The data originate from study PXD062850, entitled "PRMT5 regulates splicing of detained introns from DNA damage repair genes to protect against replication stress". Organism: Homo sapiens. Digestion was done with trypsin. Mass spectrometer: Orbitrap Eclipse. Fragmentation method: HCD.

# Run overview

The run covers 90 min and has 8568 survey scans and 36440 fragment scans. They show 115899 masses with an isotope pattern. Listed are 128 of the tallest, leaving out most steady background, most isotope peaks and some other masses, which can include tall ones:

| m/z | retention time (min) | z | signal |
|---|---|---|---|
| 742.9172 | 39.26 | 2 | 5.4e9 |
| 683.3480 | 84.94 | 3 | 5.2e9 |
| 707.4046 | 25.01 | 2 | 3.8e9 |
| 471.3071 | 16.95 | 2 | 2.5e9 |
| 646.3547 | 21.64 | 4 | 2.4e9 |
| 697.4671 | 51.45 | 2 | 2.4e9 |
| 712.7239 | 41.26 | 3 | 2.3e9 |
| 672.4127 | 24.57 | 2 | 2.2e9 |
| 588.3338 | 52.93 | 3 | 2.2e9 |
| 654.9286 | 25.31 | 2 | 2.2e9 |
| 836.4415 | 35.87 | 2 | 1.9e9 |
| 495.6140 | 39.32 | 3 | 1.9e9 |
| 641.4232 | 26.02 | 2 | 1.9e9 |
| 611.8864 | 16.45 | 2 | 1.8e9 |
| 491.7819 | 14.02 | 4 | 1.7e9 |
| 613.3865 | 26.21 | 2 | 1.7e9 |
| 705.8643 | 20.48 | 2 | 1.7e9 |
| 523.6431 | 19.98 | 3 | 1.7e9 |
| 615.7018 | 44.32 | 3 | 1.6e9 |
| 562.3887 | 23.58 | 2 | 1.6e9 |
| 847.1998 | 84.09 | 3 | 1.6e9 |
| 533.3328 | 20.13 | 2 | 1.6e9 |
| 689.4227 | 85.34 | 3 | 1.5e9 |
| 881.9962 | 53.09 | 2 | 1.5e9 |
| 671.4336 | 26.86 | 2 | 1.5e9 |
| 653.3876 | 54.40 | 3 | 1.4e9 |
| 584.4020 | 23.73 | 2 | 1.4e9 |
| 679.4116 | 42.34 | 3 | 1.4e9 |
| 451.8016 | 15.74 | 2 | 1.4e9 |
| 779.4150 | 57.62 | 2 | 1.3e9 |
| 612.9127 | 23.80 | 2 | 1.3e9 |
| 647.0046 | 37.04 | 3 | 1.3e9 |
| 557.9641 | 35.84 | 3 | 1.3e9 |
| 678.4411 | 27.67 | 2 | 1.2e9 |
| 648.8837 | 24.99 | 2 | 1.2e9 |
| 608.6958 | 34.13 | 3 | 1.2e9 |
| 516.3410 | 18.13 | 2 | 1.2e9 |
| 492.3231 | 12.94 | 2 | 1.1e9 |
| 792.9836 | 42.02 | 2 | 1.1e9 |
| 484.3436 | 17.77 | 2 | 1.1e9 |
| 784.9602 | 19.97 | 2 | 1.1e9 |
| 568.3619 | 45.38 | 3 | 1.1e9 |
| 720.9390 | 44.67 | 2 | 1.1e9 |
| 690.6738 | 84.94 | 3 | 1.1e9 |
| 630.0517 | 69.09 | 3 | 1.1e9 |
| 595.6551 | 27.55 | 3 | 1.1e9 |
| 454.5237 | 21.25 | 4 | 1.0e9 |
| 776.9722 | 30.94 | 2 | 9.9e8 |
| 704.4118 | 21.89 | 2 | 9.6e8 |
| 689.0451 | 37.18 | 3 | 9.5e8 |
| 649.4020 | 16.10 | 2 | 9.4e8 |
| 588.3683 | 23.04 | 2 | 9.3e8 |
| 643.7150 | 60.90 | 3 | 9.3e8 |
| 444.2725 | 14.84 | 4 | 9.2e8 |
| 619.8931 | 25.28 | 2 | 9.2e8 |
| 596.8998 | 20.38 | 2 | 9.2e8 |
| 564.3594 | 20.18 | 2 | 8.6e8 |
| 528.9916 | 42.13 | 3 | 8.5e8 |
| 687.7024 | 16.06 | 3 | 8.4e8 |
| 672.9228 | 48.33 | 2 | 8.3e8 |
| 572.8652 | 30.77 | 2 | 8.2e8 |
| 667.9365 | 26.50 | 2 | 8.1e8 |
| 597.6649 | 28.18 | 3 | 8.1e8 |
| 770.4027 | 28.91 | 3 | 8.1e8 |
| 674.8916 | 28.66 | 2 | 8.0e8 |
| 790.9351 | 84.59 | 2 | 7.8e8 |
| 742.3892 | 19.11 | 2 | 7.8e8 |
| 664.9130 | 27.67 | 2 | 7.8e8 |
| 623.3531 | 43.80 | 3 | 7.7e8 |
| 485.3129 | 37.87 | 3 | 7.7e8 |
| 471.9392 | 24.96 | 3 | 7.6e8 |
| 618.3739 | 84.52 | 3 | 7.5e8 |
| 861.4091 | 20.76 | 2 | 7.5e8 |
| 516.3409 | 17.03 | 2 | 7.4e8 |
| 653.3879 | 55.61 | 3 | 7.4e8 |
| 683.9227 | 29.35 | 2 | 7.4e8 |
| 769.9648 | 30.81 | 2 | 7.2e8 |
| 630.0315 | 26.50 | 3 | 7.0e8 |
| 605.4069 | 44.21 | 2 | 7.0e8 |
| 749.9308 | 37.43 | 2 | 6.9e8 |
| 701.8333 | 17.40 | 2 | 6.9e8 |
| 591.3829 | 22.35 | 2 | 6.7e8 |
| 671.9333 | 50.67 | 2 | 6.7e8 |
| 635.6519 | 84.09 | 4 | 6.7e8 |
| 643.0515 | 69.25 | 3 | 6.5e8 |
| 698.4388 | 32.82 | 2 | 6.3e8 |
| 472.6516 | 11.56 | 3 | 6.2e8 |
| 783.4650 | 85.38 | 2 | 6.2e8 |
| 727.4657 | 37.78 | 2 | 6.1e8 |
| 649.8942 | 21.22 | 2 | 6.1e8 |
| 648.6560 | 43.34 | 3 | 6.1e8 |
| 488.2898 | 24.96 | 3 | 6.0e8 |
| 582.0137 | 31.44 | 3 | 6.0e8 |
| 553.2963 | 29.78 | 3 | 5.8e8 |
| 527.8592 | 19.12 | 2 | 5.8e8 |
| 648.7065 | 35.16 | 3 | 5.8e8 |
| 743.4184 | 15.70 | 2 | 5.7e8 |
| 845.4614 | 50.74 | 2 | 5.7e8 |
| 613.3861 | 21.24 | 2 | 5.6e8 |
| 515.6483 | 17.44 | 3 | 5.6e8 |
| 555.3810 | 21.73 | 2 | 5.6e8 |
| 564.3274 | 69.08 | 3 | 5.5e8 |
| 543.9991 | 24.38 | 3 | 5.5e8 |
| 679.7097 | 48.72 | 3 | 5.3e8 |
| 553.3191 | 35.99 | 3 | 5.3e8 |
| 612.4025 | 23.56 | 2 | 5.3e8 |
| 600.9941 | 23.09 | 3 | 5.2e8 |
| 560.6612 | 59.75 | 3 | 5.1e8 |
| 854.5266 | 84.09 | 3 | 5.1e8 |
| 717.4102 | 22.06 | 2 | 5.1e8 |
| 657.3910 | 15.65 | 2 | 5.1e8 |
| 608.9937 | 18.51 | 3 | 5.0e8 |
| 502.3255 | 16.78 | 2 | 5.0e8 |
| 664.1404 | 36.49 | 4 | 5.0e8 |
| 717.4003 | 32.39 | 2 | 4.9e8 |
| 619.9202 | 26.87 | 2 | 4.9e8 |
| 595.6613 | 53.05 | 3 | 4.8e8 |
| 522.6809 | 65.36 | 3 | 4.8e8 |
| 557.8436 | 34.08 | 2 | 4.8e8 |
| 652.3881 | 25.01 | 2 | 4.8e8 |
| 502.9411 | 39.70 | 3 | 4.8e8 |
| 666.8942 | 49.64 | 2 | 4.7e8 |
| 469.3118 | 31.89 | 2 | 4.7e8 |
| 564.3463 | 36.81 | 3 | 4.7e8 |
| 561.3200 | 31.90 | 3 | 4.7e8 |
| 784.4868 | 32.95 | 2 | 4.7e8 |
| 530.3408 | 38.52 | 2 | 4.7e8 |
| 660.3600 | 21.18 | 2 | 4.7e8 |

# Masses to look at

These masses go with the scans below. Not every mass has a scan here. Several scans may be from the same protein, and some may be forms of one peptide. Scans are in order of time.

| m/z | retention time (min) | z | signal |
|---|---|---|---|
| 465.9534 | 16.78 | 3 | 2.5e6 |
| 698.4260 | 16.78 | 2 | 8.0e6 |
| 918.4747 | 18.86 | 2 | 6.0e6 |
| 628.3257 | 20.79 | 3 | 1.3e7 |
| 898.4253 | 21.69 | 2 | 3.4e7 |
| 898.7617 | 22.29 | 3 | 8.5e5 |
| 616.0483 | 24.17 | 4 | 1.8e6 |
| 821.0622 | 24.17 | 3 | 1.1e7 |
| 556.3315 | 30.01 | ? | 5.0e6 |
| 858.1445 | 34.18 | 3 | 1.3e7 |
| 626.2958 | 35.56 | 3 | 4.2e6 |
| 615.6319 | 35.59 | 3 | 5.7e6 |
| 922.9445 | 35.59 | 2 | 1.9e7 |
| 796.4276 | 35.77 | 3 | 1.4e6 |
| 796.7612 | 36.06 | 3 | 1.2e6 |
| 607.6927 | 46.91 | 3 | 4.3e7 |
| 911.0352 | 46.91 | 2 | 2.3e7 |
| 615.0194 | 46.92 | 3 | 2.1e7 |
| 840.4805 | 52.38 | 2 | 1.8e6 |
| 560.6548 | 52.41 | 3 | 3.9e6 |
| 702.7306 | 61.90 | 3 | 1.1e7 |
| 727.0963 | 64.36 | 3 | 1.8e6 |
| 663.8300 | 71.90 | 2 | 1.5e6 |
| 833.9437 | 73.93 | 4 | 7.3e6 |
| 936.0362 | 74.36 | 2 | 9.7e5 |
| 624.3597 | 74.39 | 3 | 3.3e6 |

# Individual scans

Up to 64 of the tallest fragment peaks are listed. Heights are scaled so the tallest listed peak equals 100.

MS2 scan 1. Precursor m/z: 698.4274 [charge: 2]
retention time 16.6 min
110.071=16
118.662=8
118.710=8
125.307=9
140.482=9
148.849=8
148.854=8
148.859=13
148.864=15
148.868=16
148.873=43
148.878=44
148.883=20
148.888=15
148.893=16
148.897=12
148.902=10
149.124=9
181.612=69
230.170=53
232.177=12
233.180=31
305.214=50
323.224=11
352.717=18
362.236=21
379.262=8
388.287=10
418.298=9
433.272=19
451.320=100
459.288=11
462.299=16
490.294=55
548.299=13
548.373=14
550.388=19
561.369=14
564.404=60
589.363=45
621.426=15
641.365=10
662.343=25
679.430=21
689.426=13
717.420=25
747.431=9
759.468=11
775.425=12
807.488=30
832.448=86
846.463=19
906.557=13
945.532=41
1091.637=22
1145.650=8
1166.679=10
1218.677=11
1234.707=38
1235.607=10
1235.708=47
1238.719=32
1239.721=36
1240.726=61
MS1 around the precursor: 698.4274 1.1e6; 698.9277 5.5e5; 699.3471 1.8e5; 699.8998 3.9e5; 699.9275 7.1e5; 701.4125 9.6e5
Likeliest peptide: (+304.21)-GQVQDLK(+304.21) - strong
Identified fragments:
305.214,whole tag
362.236,b(1)+
451.320,y(1)+
462.299,a(2)+
490.294,b(2)+
561.369,a(3)+
564.404,y(2)+
589.363,b(3)+
679.430,y(3)+
689.426,parent-H2O++
717.420,b(4)+
807.488,y(4)+
832.448,b(5)+
906.557,y(5)+
945.532,b(6)+

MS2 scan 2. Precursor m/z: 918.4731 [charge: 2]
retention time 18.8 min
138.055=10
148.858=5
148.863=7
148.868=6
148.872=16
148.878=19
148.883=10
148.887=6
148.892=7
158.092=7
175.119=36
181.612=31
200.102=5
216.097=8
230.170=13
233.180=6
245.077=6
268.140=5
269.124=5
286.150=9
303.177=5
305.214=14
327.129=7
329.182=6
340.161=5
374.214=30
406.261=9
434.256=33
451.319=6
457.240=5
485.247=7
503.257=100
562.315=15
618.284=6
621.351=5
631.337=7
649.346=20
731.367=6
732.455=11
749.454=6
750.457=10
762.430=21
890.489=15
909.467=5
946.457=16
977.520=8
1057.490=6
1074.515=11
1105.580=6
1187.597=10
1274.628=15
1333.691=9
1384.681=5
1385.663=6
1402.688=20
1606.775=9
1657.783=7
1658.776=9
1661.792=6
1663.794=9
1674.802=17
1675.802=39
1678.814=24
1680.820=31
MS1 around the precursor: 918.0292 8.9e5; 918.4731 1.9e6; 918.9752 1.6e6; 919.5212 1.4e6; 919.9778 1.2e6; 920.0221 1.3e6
Likeliest peptide: (+304.21)-EQSLQSQLDEAQR - very strong
Identified fragments:
158.092,y(1)-NH3+
175.119,y(1)+
200.102,int. AQ
216.097,int. QS
245.077,int. DE
286.150,y(2)-NH3+
303.177,y(2)+
305.214,whole tag
329.182,int. QSL
374.214,y(3)+
406.261,a(1)+
434.256,b(1)+
457.240,int. QSLQ
485.247,y(4)-H2O+
503.257,y(4)+
562.315,b(2)+
618.284,y(5)+
621.351,a(3)+
631.337,b(3)-H2O+
649.346,b(3)+
731.367,y(6)+
762.430,b(4)+
890.489,b(5)+
909.467,parent-H2O++
946.457,y(8)+
977.520,b(6)+
1057.490,y(9)-NH3+
1074.515,y(9)+
1105.580,b(7)+
1187.597,y(10)+
1274.628,y(11)+
1333.691,b(9)+
1384.681,y(12)-H2O+
1385.663,y(12)-NH3+
1402.688,y(12)+

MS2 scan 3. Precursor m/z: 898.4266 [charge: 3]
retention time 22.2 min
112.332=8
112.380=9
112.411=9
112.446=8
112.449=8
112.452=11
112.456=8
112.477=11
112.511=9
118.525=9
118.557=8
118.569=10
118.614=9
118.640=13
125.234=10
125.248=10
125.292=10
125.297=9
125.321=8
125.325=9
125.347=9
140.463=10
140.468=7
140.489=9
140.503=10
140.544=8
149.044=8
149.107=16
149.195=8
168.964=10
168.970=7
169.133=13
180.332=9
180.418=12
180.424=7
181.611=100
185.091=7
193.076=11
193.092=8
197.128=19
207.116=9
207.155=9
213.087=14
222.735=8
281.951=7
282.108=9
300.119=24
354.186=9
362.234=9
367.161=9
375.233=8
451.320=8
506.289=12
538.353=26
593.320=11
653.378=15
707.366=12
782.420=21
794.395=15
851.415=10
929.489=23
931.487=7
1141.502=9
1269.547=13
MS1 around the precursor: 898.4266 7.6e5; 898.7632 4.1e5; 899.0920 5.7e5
Likeliest peptide: (+304.21)-GSGSGGSGSDSEPDSPVFEDSK(+304.21) - very strong
Identified fragments:
282.108,int. PDS-H2O
300.119,int. PDS
362.234,b(1)+
451.320,y(1)+
506.289,b(3)+
538.353,y(2)+
593.320,b(4)+
653.378,y(3)+
707.366,b(6)+
782.420,y(4)+
794.395,b(7)+
851.415,b(8)+
929.489,y(5)+
1269.547,b(12)+

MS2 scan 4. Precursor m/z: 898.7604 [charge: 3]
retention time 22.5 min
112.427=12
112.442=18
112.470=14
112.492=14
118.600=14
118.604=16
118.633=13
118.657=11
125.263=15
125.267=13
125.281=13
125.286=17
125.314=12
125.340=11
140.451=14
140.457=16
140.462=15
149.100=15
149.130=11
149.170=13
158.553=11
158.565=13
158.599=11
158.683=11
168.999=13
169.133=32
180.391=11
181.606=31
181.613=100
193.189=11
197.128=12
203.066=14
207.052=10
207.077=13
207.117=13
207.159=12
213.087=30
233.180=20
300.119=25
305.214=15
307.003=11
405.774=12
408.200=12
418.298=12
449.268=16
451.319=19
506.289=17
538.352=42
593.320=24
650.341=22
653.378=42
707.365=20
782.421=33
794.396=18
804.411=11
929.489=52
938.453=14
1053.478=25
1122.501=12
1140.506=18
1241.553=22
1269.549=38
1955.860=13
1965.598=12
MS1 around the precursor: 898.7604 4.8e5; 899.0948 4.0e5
Likeliest peptide: (+304.21)-GSGSGGSGSDSEPDSPVFEDSK(+304.21) as its M+1 isotope - very strong
Identified fragments:
300.119,int. PDS
305.214,whole tag
449.268,b(2)+
451.319,y(1)+
506.289,b(3)+
538.352,y(2)+
593.320,b(4)+
650.341,b(5)+
653.378,y(3)+
707.365,b(6)+
782.421,y(4)+
794.396,b(7)+
929.489,y(5)+
938.453,b(9)+
1053.478,b(10)+
1122.501,b(11)-H2O+
1140.506,b(11)+
1241.553,a(12)+
1269.549,b(12)+

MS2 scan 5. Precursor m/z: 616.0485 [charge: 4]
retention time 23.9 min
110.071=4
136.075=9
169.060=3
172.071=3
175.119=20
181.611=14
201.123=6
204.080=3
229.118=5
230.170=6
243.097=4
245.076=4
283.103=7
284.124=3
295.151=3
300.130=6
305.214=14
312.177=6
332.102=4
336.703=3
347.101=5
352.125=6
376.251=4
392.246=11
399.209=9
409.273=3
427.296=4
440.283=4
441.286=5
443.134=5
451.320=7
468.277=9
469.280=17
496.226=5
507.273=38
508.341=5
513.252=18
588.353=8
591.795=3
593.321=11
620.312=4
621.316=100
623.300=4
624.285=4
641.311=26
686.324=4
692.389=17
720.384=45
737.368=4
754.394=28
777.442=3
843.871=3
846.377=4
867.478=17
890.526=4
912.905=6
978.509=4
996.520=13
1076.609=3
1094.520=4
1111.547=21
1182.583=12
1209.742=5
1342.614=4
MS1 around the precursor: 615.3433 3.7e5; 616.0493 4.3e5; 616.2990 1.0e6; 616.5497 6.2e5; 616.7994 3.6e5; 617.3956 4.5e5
Likeliest peptide: (+304.21)-SDNVVEGNC(+57.02)ADELLQNSHR - very strong
Identified fragments:
110.071,imm. H
172.071,int. GN
175.119,y(1)+
201.123,int. VE-CO
229.118,int. VE
245.076,int. DE
295.151,y(2)-NH3+
305.214,whole tag
312.177,y(2)+
332.102,int. GNC(+57.02)
347.101,int. C(+57.02)AD
392.246,b(1)+
399.209,y(3)+
496.226,y(4)-NH3+
507.273,b(2)+
513.252,y(4)+
591.795,y(10)++
593.321,a(3)+
621.316,b(3)+
623.300,y(5)-H2O+
624.285,y(5)-NH3+
641.311,y(5)+
692.389,a(4)+
720.384,b(4)+
737.368,y(6)-NH3+
754.394,y(6)+
867.478,y(7)+
978.509,y(8)-H2O+
996.520,y(8)+
1094.520,y(9)-NH3+
1111.547,y(9)+
1182.583,y(10)+
1342.614,y(11)+

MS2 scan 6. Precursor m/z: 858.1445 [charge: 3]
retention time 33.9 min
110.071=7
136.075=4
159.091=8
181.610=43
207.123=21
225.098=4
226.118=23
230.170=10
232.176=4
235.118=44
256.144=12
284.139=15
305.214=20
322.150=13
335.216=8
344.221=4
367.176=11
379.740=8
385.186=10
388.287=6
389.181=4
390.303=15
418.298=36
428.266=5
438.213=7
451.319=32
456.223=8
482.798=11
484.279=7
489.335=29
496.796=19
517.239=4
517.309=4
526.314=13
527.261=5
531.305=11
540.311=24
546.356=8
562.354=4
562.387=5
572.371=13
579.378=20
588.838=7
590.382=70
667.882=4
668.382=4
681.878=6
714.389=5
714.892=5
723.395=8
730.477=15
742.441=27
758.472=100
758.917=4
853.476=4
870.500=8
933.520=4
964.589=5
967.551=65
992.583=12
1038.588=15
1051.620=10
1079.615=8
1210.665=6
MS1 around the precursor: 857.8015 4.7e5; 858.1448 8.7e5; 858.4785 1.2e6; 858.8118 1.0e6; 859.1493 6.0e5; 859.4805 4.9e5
Likeliest peptide: (+304.21)-IATPAPHSPWTAAPQYQK(+304.21) - very strong
Identified fragments:
110.071,imm. H
136.075,imm. Y
159.091,imm. W
207.123,int. PH-CO
225.098,int. HS
226.118,int. PQ
235.118,int. PH
256.144,int. PW-CO
284.139,int. PW
305.214,whole tag
322.150,int. PHS
367.176,int. PWT-H2O
385.186,int. PWT
389.181,int. PQY
390.303,a(1)+
418.298,b(1)+
451.319,y(1)+
456.223,int. PWTA
484.279,y(5)++
489.335,b(2)+
496.796,b(7)++
517.239,int. PQYQ
527.261,int. PWTAA
531.305,b(8)-H2O++
540.311,b(8)++
562.354,y(2)-NH3+
562.387,a(3)+
572.371,b(3)-H2O+
579.378,y(2)+
588.838,b(9)++
590.382,b(3)+
681.878,b(10)++
723.395,b(11)-H2O++
730.477,a(5)+
742.441,y(3)+
758.472,b(5)+
758.917,b(12)-H2O++
853.476,y(4)-NH3+
870.500,y(4)+
964.589,a(7)+
967.551,y(5)+
992.583,b(7)+
1038.588,y(6)+
1051.620,a(8)+
1079.615,b(8)+
1210.665,y(8)+

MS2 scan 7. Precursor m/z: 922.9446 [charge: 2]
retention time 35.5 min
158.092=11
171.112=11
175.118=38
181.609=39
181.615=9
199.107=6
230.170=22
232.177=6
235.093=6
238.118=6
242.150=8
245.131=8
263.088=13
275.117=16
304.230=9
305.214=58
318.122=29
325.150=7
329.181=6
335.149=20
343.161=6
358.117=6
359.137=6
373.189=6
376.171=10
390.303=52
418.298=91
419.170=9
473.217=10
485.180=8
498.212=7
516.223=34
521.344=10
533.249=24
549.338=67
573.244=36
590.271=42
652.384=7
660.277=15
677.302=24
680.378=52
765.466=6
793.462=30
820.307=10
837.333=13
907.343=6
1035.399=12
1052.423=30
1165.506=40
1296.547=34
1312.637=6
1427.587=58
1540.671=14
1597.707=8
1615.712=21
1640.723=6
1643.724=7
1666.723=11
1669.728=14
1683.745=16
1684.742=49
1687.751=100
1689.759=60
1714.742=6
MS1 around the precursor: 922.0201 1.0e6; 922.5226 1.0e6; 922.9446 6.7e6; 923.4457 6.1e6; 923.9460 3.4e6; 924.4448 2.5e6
Likeliest peptide: (+304.21)-LMMLQSC(+57.02)SGPTC(+57.02)R - very strong
Identified fragments:
158.092,y(1)-NH3+
171.112,int. PT-CO
175.118,y(1)+
199.107,int. PT
235.093,int. MM-CO
242.150,int. LQ
245.131,int. ML
263.088,int. MM
305.214,whole tag
318.122,y(2)-NH3+
329.181,int. LQS
335.149,y(2)+
343.161,int. SGPT
359.137,int. PTC(+57.02)
373.189,int. MLQ
376.171,int. MML
390.303,a(1)+
418.298,b(1)+
419.170,y(7)++
516.223,y(4)-NH3+
521.344,a(2)+
533.249,y(4)+
549.338,b(2)+
573.244,y(5)-NH3+
590.271,y(5)+
652.384,a(3)+
660.277,y(6)-NH3+
677.302,y(6)+
680.378,b(3)+
765.466,a(4)+
793.462,b(4)+
820.307,y(7)-NH3+
837.333,y(7)+
907.343,y(8)-NH3+
1035.399,y(9)-NH3+
1052.423,y(9)+
1165.506,y(10)+
1296.547,y(11)+
1312.637,b(9)+
1427.587,y(12)+

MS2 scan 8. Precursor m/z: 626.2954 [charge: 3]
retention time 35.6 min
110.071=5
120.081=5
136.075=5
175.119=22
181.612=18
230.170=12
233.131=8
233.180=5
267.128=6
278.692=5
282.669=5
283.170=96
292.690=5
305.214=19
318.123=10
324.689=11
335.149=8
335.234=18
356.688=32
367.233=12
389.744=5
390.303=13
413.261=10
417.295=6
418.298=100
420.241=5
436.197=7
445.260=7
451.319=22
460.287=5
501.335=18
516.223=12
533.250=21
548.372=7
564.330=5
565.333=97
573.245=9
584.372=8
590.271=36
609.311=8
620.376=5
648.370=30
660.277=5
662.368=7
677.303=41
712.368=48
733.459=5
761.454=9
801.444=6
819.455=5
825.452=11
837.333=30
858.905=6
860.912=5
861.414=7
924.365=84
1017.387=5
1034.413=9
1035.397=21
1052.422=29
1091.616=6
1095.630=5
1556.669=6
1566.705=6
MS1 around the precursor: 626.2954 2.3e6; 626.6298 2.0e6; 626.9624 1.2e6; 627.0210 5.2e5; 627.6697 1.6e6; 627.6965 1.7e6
Against scan 7, the neutral mass is about 31.99 Da heavier. Shared peaks include scan 7's b(1)+, y(1)+, y(2)+, y(4)+, y(5)+, y(6)+, y(7)+ and y(9)+. Shifted by that mass: scan 7's b(3)+ to 712.368, b(4)+ to 825.452.
Likeliest peptide: (+304.21)-LM(+15.99)M(+15.99)LQSC(+57.02)SGPTC(+57.02)R - very strong
Identified fragments:
175.119,y(1)+
267.128,y(4)++
305.214,whole tag
318.123,y(2)-NH3+
335.149,y(2)+
390.303,a(1)+
418.298,b(1)+
436.197,y(3)+
501.335,b(2)-CH4SO+
516.223,y(4)-NH3+
533.250,y(4)+
565.333,b(2)+
573.245,y(5)-NH3+
590.271,y(5)+
648.370,b(3)-CH4SO+
660.277,y(6)-NH3+
677.303,y(6)+
712.368,b(3)+
761.454,b(4)-CH4SO+
825.452,b(4)+
837.333,y(7)+
924.365,y(8)+
1034.413,y(9)-H2O+
1035.397,y(9)-NH3+
1052.422,y(9)+

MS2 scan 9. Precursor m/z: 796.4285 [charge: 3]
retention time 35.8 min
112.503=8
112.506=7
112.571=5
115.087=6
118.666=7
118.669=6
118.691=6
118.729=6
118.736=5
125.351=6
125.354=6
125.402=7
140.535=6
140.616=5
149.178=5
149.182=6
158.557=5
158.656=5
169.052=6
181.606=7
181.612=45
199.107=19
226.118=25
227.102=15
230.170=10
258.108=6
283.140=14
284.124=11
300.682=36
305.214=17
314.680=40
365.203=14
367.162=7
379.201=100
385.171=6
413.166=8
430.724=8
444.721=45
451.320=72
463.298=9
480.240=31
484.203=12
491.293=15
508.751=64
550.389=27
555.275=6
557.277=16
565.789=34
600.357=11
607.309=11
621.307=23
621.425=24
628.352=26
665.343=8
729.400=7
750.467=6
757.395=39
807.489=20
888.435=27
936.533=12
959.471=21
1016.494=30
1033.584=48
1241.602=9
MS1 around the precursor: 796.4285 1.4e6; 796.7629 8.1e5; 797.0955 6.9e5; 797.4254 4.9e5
Likeliest peptide: (+304.21)-WHEMAGPQLPEGEAVK(+304.21) - very strong
Identified fragments:
199.107,int. PE-CO
226.118,int. PQ
227.102,int. PE
258.108,int. GEA
283.140,int. GPQ
284.124,int. PEG
305.214,whole tag
314.680,b(2)++
379.201,b(3)++
413.166,int. PEGE
444.721,b(4)++
451.320,y(1)+
463.298,a(1)+
480.240,b(5)++
484.203,int. PEGEA
491.293,b(1)+
508.751,b(6)++
550.389,y(2)+
557.277,b(7)++
600.357,a(2)+
621.307,b(8)++
621.425,y(3)+
628.352,b(2)+
729.400,a(3)+
750.467,y(4)+
757.395,b(3)+
807.489,y(5)+
888.435,b(4)+
936.533,y(6)+
959.471,b(5)+
1016.494,b(6)+
1033.584,y(7)+
1241.602,b(8)+

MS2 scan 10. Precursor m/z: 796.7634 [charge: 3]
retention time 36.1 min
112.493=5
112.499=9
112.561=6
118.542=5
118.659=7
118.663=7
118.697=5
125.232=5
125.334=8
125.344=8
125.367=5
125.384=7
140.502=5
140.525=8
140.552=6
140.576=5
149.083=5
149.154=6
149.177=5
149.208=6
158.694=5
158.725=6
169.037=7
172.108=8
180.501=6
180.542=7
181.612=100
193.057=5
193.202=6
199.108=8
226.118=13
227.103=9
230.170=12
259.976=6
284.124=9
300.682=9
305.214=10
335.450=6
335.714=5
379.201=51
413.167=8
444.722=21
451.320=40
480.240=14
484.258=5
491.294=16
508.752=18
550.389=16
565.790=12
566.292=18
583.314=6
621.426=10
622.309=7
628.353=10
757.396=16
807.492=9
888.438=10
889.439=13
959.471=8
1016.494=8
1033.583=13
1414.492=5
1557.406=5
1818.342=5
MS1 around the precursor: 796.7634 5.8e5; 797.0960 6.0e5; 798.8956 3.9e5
Likeliest peptide: (+304.21)-WHEMAGPQLPEGEAVK(+304.21) as its M+1 isotope - very strong
Identified fragments:
226.118,int. AGP
284.124,int. PEG
305.214,whole tag
379.201,b(3)++
413.167,int. PEGE
444.722,b(4)++
451.320,y(1)+
480.240,b(5)++
491.294,b(1)+
508.752,b(6)++
550.389,y(2)+
621.426,y(3)+
628.353,b(2)+
757.396,b(3)+
807.492,y(5)+
888.438,b(4)+
889.439,b(4)+ isotope
959.471,b(5)+
1016.494,b(6)+
1033.583,y(7)+

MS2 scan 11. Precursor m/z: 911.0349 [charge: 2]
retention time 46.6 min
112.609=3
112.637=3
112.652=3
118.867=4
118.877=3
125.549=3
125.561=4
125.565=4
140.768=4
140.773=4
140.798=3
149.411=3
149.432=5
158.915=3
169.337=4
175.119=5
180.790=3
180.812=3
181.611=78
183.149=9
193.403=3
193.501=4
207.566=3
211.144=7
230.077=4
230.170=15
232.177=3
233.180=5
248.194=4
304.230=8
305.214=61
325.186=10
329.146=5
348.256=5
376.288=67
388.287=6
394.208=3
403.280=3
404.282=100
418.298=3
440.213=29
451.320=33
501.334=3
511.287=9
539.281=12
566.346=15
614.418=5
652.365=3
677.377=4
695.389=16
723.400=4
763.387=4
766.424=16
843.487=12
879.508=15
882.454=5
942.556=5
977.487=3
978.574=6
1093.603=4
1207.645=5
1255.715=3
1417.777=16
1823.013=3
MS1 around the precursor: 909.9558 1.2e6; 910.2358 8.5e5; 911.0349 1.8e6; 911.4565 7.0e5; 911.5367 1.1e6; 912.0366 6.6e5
Likeliest peptide: (+304.21)-VPINDVLAEDK(+304.21) - very strong
Identified fragments:
183.149,int. PI-CO
211.144,int. PI
230.077,int. ND
305.214,whole tag
325.186,int. PIN
329.146,int. NDV
376.288,a(1)+
404.282,b(1)+
440.213,int. PIND
451.320,y(1)+
501.334,b(2)+
539.281,int. PINDV
566.346,y(2)+
614.418,b(3)+
652.365,int. PINDVL
677.377,y(3)-H2O+
695.389,y(3)+
766.424,y(4)+
843.487,b(5)+
879.508,y(5)+
942.556,b(6)+
978.574,y(6)+
1093.603,y(7)+
1207.645,y(8)+
1255.715,b(9)+
1417.777,y(10)+

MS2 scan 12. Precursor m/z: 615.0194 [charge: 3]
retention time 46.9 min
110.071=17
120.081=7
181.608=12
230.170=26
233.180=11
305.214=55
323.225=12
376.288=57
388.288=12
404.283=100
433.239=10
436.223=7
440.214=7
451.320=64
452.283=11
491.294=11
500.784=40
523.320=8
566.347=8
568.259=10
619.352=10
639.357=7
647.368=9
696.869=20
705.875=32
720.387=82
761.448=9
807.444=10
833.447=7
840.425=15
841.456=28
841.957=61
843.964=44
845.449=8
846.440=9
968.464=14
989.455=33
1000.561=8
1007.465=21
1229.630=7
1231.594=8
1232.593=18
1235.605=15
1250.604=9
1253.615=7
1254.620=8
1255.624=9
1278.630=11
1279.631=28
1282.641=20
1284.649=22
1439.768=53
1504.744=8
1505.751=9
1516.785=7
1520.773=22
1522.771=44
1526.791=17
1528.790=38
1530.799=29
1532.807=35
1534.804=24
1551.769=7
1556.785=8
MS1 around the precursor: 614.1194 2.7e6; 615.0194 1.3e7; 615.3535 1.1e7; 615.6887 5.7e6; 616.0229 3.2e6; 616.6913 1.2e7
Likeliest peptide: not identified

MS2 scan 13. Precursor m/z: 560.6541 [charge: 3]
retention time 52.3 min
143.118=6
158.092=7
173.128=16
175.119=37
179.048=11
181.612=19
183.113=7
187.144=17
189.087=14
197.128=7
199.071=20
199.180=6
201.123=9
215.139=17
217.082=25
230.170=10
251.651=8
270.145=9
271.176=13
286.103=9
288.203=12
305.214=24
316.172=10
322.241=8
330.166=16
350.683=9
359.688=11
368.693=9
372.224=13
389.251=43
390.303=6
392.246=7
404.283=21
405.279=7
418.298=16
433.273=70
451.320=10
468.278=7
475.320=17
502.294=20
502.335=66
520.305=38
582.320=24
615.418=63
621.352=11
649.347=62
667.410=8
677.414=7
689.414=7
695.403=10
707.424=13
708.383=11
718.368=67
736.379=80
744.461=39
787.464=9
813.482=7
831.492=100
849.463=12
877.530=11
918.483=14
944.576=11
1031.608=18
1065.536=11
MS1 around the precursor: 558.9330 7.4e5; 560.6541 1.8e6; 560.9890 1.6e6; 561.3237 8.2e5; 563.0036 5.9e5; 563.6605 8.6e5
Likeliest peptide: (+304.21)-QSESLSELITLR - very strong
Identified fragments:
158.092,y(1)-NH3+
173.128,int. SL-CO
175.119,y(1)+
183.113,int. SL-H2O
187.144,int. IT-CO
189.087,int. SE-CO
197.128,int. IT-H2O
199.071,int. SE-H2O
201.123,int. SL
215.139,int. IT
217.082,int. SE
271.176,y(2)-NH3+
288.203,y(2)+
305.214,whole tag
330.166,int. ESL
372.224,y(3)-NH3+
389.251,y(3)+
405.279,a(1)+
433.273,b(1)+
502.294,b(2)-H2O+
502.335,y(4)+
520.305,b(2)+
615.418,y(5)+
621.352,a(3)+
649.347,b(3)+
708.383,a(4)+
718.368,b(4)-H2O+
736.379,b(4)+
744.461,y(6)+
813.482,y(7)-H2O+
831.492,y(7)+
849.463,b(5)+
918.483,b(6)-H2O+
944.576,y(8)+
1031.608,y(9)+
1065.536,b(7)+

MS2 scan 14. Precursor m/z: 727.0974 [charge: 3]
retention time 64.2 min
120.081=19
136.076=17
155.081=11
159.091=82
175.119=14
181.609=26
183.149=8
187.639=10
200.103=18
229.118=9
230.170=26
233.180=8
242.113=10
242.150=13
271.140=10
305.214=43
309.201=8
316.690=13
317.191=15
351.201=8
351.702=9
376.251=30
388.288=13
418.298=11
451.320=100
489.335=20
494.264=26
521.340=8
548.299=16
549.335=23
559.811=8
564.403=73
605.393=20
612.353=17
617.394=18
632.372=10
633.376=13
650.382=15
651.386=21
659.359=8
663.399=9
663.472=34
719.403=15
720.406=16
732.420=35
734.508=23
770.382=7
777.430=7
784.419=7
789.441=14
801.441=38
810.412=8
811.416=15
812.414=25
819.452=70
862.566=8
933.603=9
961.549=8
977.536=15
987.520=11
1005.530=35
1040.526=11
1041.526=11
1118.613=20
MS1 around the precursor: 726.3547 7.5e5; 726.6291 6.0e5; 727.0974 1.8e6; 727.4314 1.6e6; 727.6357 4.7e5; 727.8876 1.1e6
Likeliest peptide: (+304.21)-ALQDSWLQAQAVLK(+304.21) - very strong
Identified fragments:
159.091,imm. W
200.103,int. QA
242.150,int. LQ
271.140,int. AQA
305.214,whole tag
376.251,b(1)+
451.320,y(1)+
489.335,b(2)+
564.403,y(2)+
617.394,b(3)+
663.472,y(3)+
732.420,b(4)+
734.508,y(4)+
801.441,b(5)-H2O+
819.452,b(5)+
862.566,y(5)+
933.603,y(6)+
977.536,a(6)+
987.520,b(6)-H2O+
1005.530,b(6)+
1118.613,b(7)+

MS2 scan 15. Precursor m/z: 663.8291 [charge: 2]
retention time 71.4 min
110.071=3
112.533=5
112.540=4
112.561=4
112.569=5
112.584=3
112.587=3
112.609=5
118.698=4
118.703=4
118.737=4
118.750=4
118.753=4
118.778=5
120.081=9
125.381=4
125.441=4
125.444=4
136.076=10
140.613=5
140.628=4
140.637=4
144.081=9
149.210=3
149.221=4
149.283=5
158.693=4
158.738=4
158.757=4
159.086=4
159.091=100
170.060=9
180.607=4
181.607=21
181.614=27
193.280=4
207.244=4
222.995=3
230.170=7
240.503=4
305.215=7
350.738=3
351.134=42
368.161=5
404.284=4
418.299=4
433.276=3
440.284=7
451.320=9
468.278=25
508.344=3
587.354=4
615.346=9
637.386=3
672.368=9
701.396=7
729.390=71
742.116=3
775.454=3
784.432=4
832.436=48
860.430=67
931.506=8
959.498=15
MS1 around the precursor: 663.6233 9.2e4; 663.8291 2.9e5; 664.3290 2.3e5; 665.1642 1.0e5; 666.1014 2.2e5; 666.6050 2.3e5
Likeliest peptide: (+304.21)-YFGGMVWY - strong
Identified fragments:
120.081,imm. F
136.076,imm. Y
159.091,imm. W
305.215,whole tag
368.161,y(2)+
440.284,a(1)+
468.278,b(1)+
587.354,a(2)+
615.346,b(2)+
672.368,b(3)+
701.396,a(4)+
729.390,b(4)+
832.436,a(5)+
860.430,b(5)+
931.506,a(6)+
959.498,b(6)+

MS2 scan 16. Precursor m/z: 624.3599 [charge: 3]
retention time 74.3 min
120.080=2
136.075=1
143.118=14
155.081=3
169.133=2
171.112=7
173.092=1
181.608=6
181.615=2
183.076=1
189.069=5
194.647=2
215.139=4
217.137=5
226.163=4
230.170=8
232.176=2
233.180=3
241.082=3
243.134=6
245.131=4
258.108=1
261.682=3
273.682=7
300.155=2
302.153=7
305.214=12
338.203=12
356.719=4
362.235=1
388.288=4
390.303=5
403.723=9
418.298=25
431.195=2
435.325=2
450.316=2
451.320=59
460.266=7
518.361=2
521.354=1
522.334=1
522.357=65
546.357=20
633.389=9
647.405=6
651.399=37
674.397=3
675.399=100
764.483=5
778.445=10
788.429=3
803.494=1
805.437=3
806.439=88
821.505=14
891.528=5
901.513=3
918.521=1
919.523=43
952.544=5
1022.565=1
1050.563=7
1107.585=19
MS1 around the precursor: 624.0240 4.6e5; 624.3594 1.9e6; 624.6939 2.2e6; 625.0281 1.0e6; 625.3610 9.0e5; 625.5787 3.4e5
Likeliest peptide: (+304.21)-LQEMLMGLEAK(+304.21) - very strong
Identified fragments:
143.118,int. GL-CO
171.112,int. GL
189.069,int. MG
215.139,int. LE-CO
217.137,int. ML-CO
226.163,y(1)++
243.134,int. LE
245.131,int. ML
258.108,int. QE
261.682,y(2)++
300.155,int. GLE
302.153,int. LMG
305.214,whole tag
390.303,a(1)+
418.298,b(1)+
431.195,int. MGLE
451.320,y(1)+
518.361,a(2)+
522.357,y(2)+
546.357,b(2)+
633.389,y(3)-H2O+
647.405,a(3)+
651.399,y(3)+
675.399,b(3)+
764.483,y(4)+
778.445,a(4)+
788.429,b(4)-H2O+
803.494,y(5)-H2O+
806.439,b(4)+
821.505,y(5)+
891.528,a(5)+
901.513,b(5)-H2O+
919.523,b(5)+
952.544,y(6)+
1022.565,a(6)+
1050.563,b(6)+
1107.585,b(7)+

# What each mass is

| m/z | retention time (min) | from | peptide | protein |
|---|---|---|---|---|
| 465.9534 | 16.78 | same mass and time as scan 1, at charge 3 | (+304.21)-GQVQDLK(+304.21) | CEP250 |
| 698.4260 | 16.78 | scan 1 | (+304.21)-GQVQDLK(+304.21) | CEP250 |
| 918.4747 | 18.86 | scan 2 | (+304.21)-EQSLQSQLDEAQR | CEP250 |
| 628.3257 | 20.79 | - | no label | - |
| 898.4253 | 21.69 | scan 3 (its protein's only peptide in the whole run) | (+304.21)-GSGSGGSGSDSEPDSPVFEDSK(+304.21) | SREBF1 (rests on one peptide) |
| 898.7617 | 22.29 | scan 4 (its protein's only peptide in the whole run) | (+304.21)-GSGSGGSGSDSEPDSPVFEDSK(+304.21) as its M+1 isotope | SREBF1 (rests on one peptide) |
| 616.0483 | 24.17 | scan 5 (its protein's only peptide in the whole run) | (+304.21)-SDNVVEGNC(+57.02)ADELLQNSHR | GATC (rests on one peptide) |
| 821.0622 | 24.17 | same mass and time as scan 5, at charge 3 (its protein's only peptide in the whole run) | (+304.21)-SDNVVEGNC(+57.02)ADELLQNSHR | GATC (rests on one peptide) |
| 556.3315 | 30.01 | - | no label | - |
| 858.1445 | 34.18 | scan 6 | (+304.21)-IATPAPHSPWTAAPQYQK(+304.21) | GNS |
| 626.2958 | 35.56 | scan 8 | (+304.21)-LM(+15.99)M(+15.99)LQSC(+57.02)SGPTC(+57.02)R | GNS |
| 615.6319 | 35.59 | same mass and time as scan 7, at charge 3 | (+304.21)-LMMLQSC(+57.02)SGPTC(+57.02)R | GNS |
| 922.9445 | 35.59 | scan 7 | (+304.21)-LMMLQSC(+57.02)SGPTC(+57.02)R | GNS |
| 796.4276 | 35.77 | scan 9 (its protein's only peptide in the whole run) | (+304.21)-WHEMAGPQLPEGEAVK(+304.21) | MIER2 (rests on one peptide) |
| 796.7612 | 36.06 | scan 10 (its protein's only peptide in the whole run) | (+304.21)-WHEMAGPQLPEGEAVK(+304.21) as its M+1 isotope | MIER2 (rests on one peptide) |
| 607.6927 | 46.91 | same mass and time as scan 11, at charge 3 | (+304.21)-VPINDVLAEDK(+304.21) | MRPS22 |
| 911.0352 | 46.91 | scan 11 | (+304.21)-VPINDVLAEDK(+304.21) | MRPS22 |
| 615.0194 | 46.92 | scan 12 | no label | - |
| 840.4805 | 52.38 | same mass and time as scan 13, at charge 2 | (+304.21)-QSESLSELITLR | CEP250 |
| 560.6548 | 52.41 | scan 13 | (+304.21)-QSESLSELITLR | CEP250 |
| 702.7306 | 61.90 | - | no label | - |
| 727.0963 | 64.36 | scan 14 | (+304.21)-ALQDSWLQAQAVLK(+304.21) | CEP250 |
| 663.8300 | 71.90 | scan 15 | (+304.21)-YFGGMVWY | MRPS22 |
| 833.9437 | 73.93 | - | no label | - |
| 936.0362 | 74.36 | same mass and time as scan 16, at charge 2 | (+304.21)-LQEMLMGLEAK(+304.21) | CEP250 |
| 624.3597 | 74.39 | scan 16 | (+304.21)-LQEMLMGLEAK(+304.21) | CEP250 |

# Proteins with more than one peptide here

- Scans 1, 2, 13, 14 and 16: 5 peptides of Centrosome-associated protein CEP250 (CEP250, Q9BV73). These scans cover residues 524-546, 1543-1549, 1798-1810 and 1923-1936 of its 2442 residues.
- Scans 6, 7 and 8: 2 peptides of N-acetylglucosamine-6-sulfatase (GNS, P15586). These scans cover residues 229-246 and 507-519 of its 552 residues.
- Scans 11 and 15: 2 peptides of Small ribosomal subunit protein mS22 (MRPS22, P82650). These scans cover residues 136-146 and 267-274 of its 360 residues.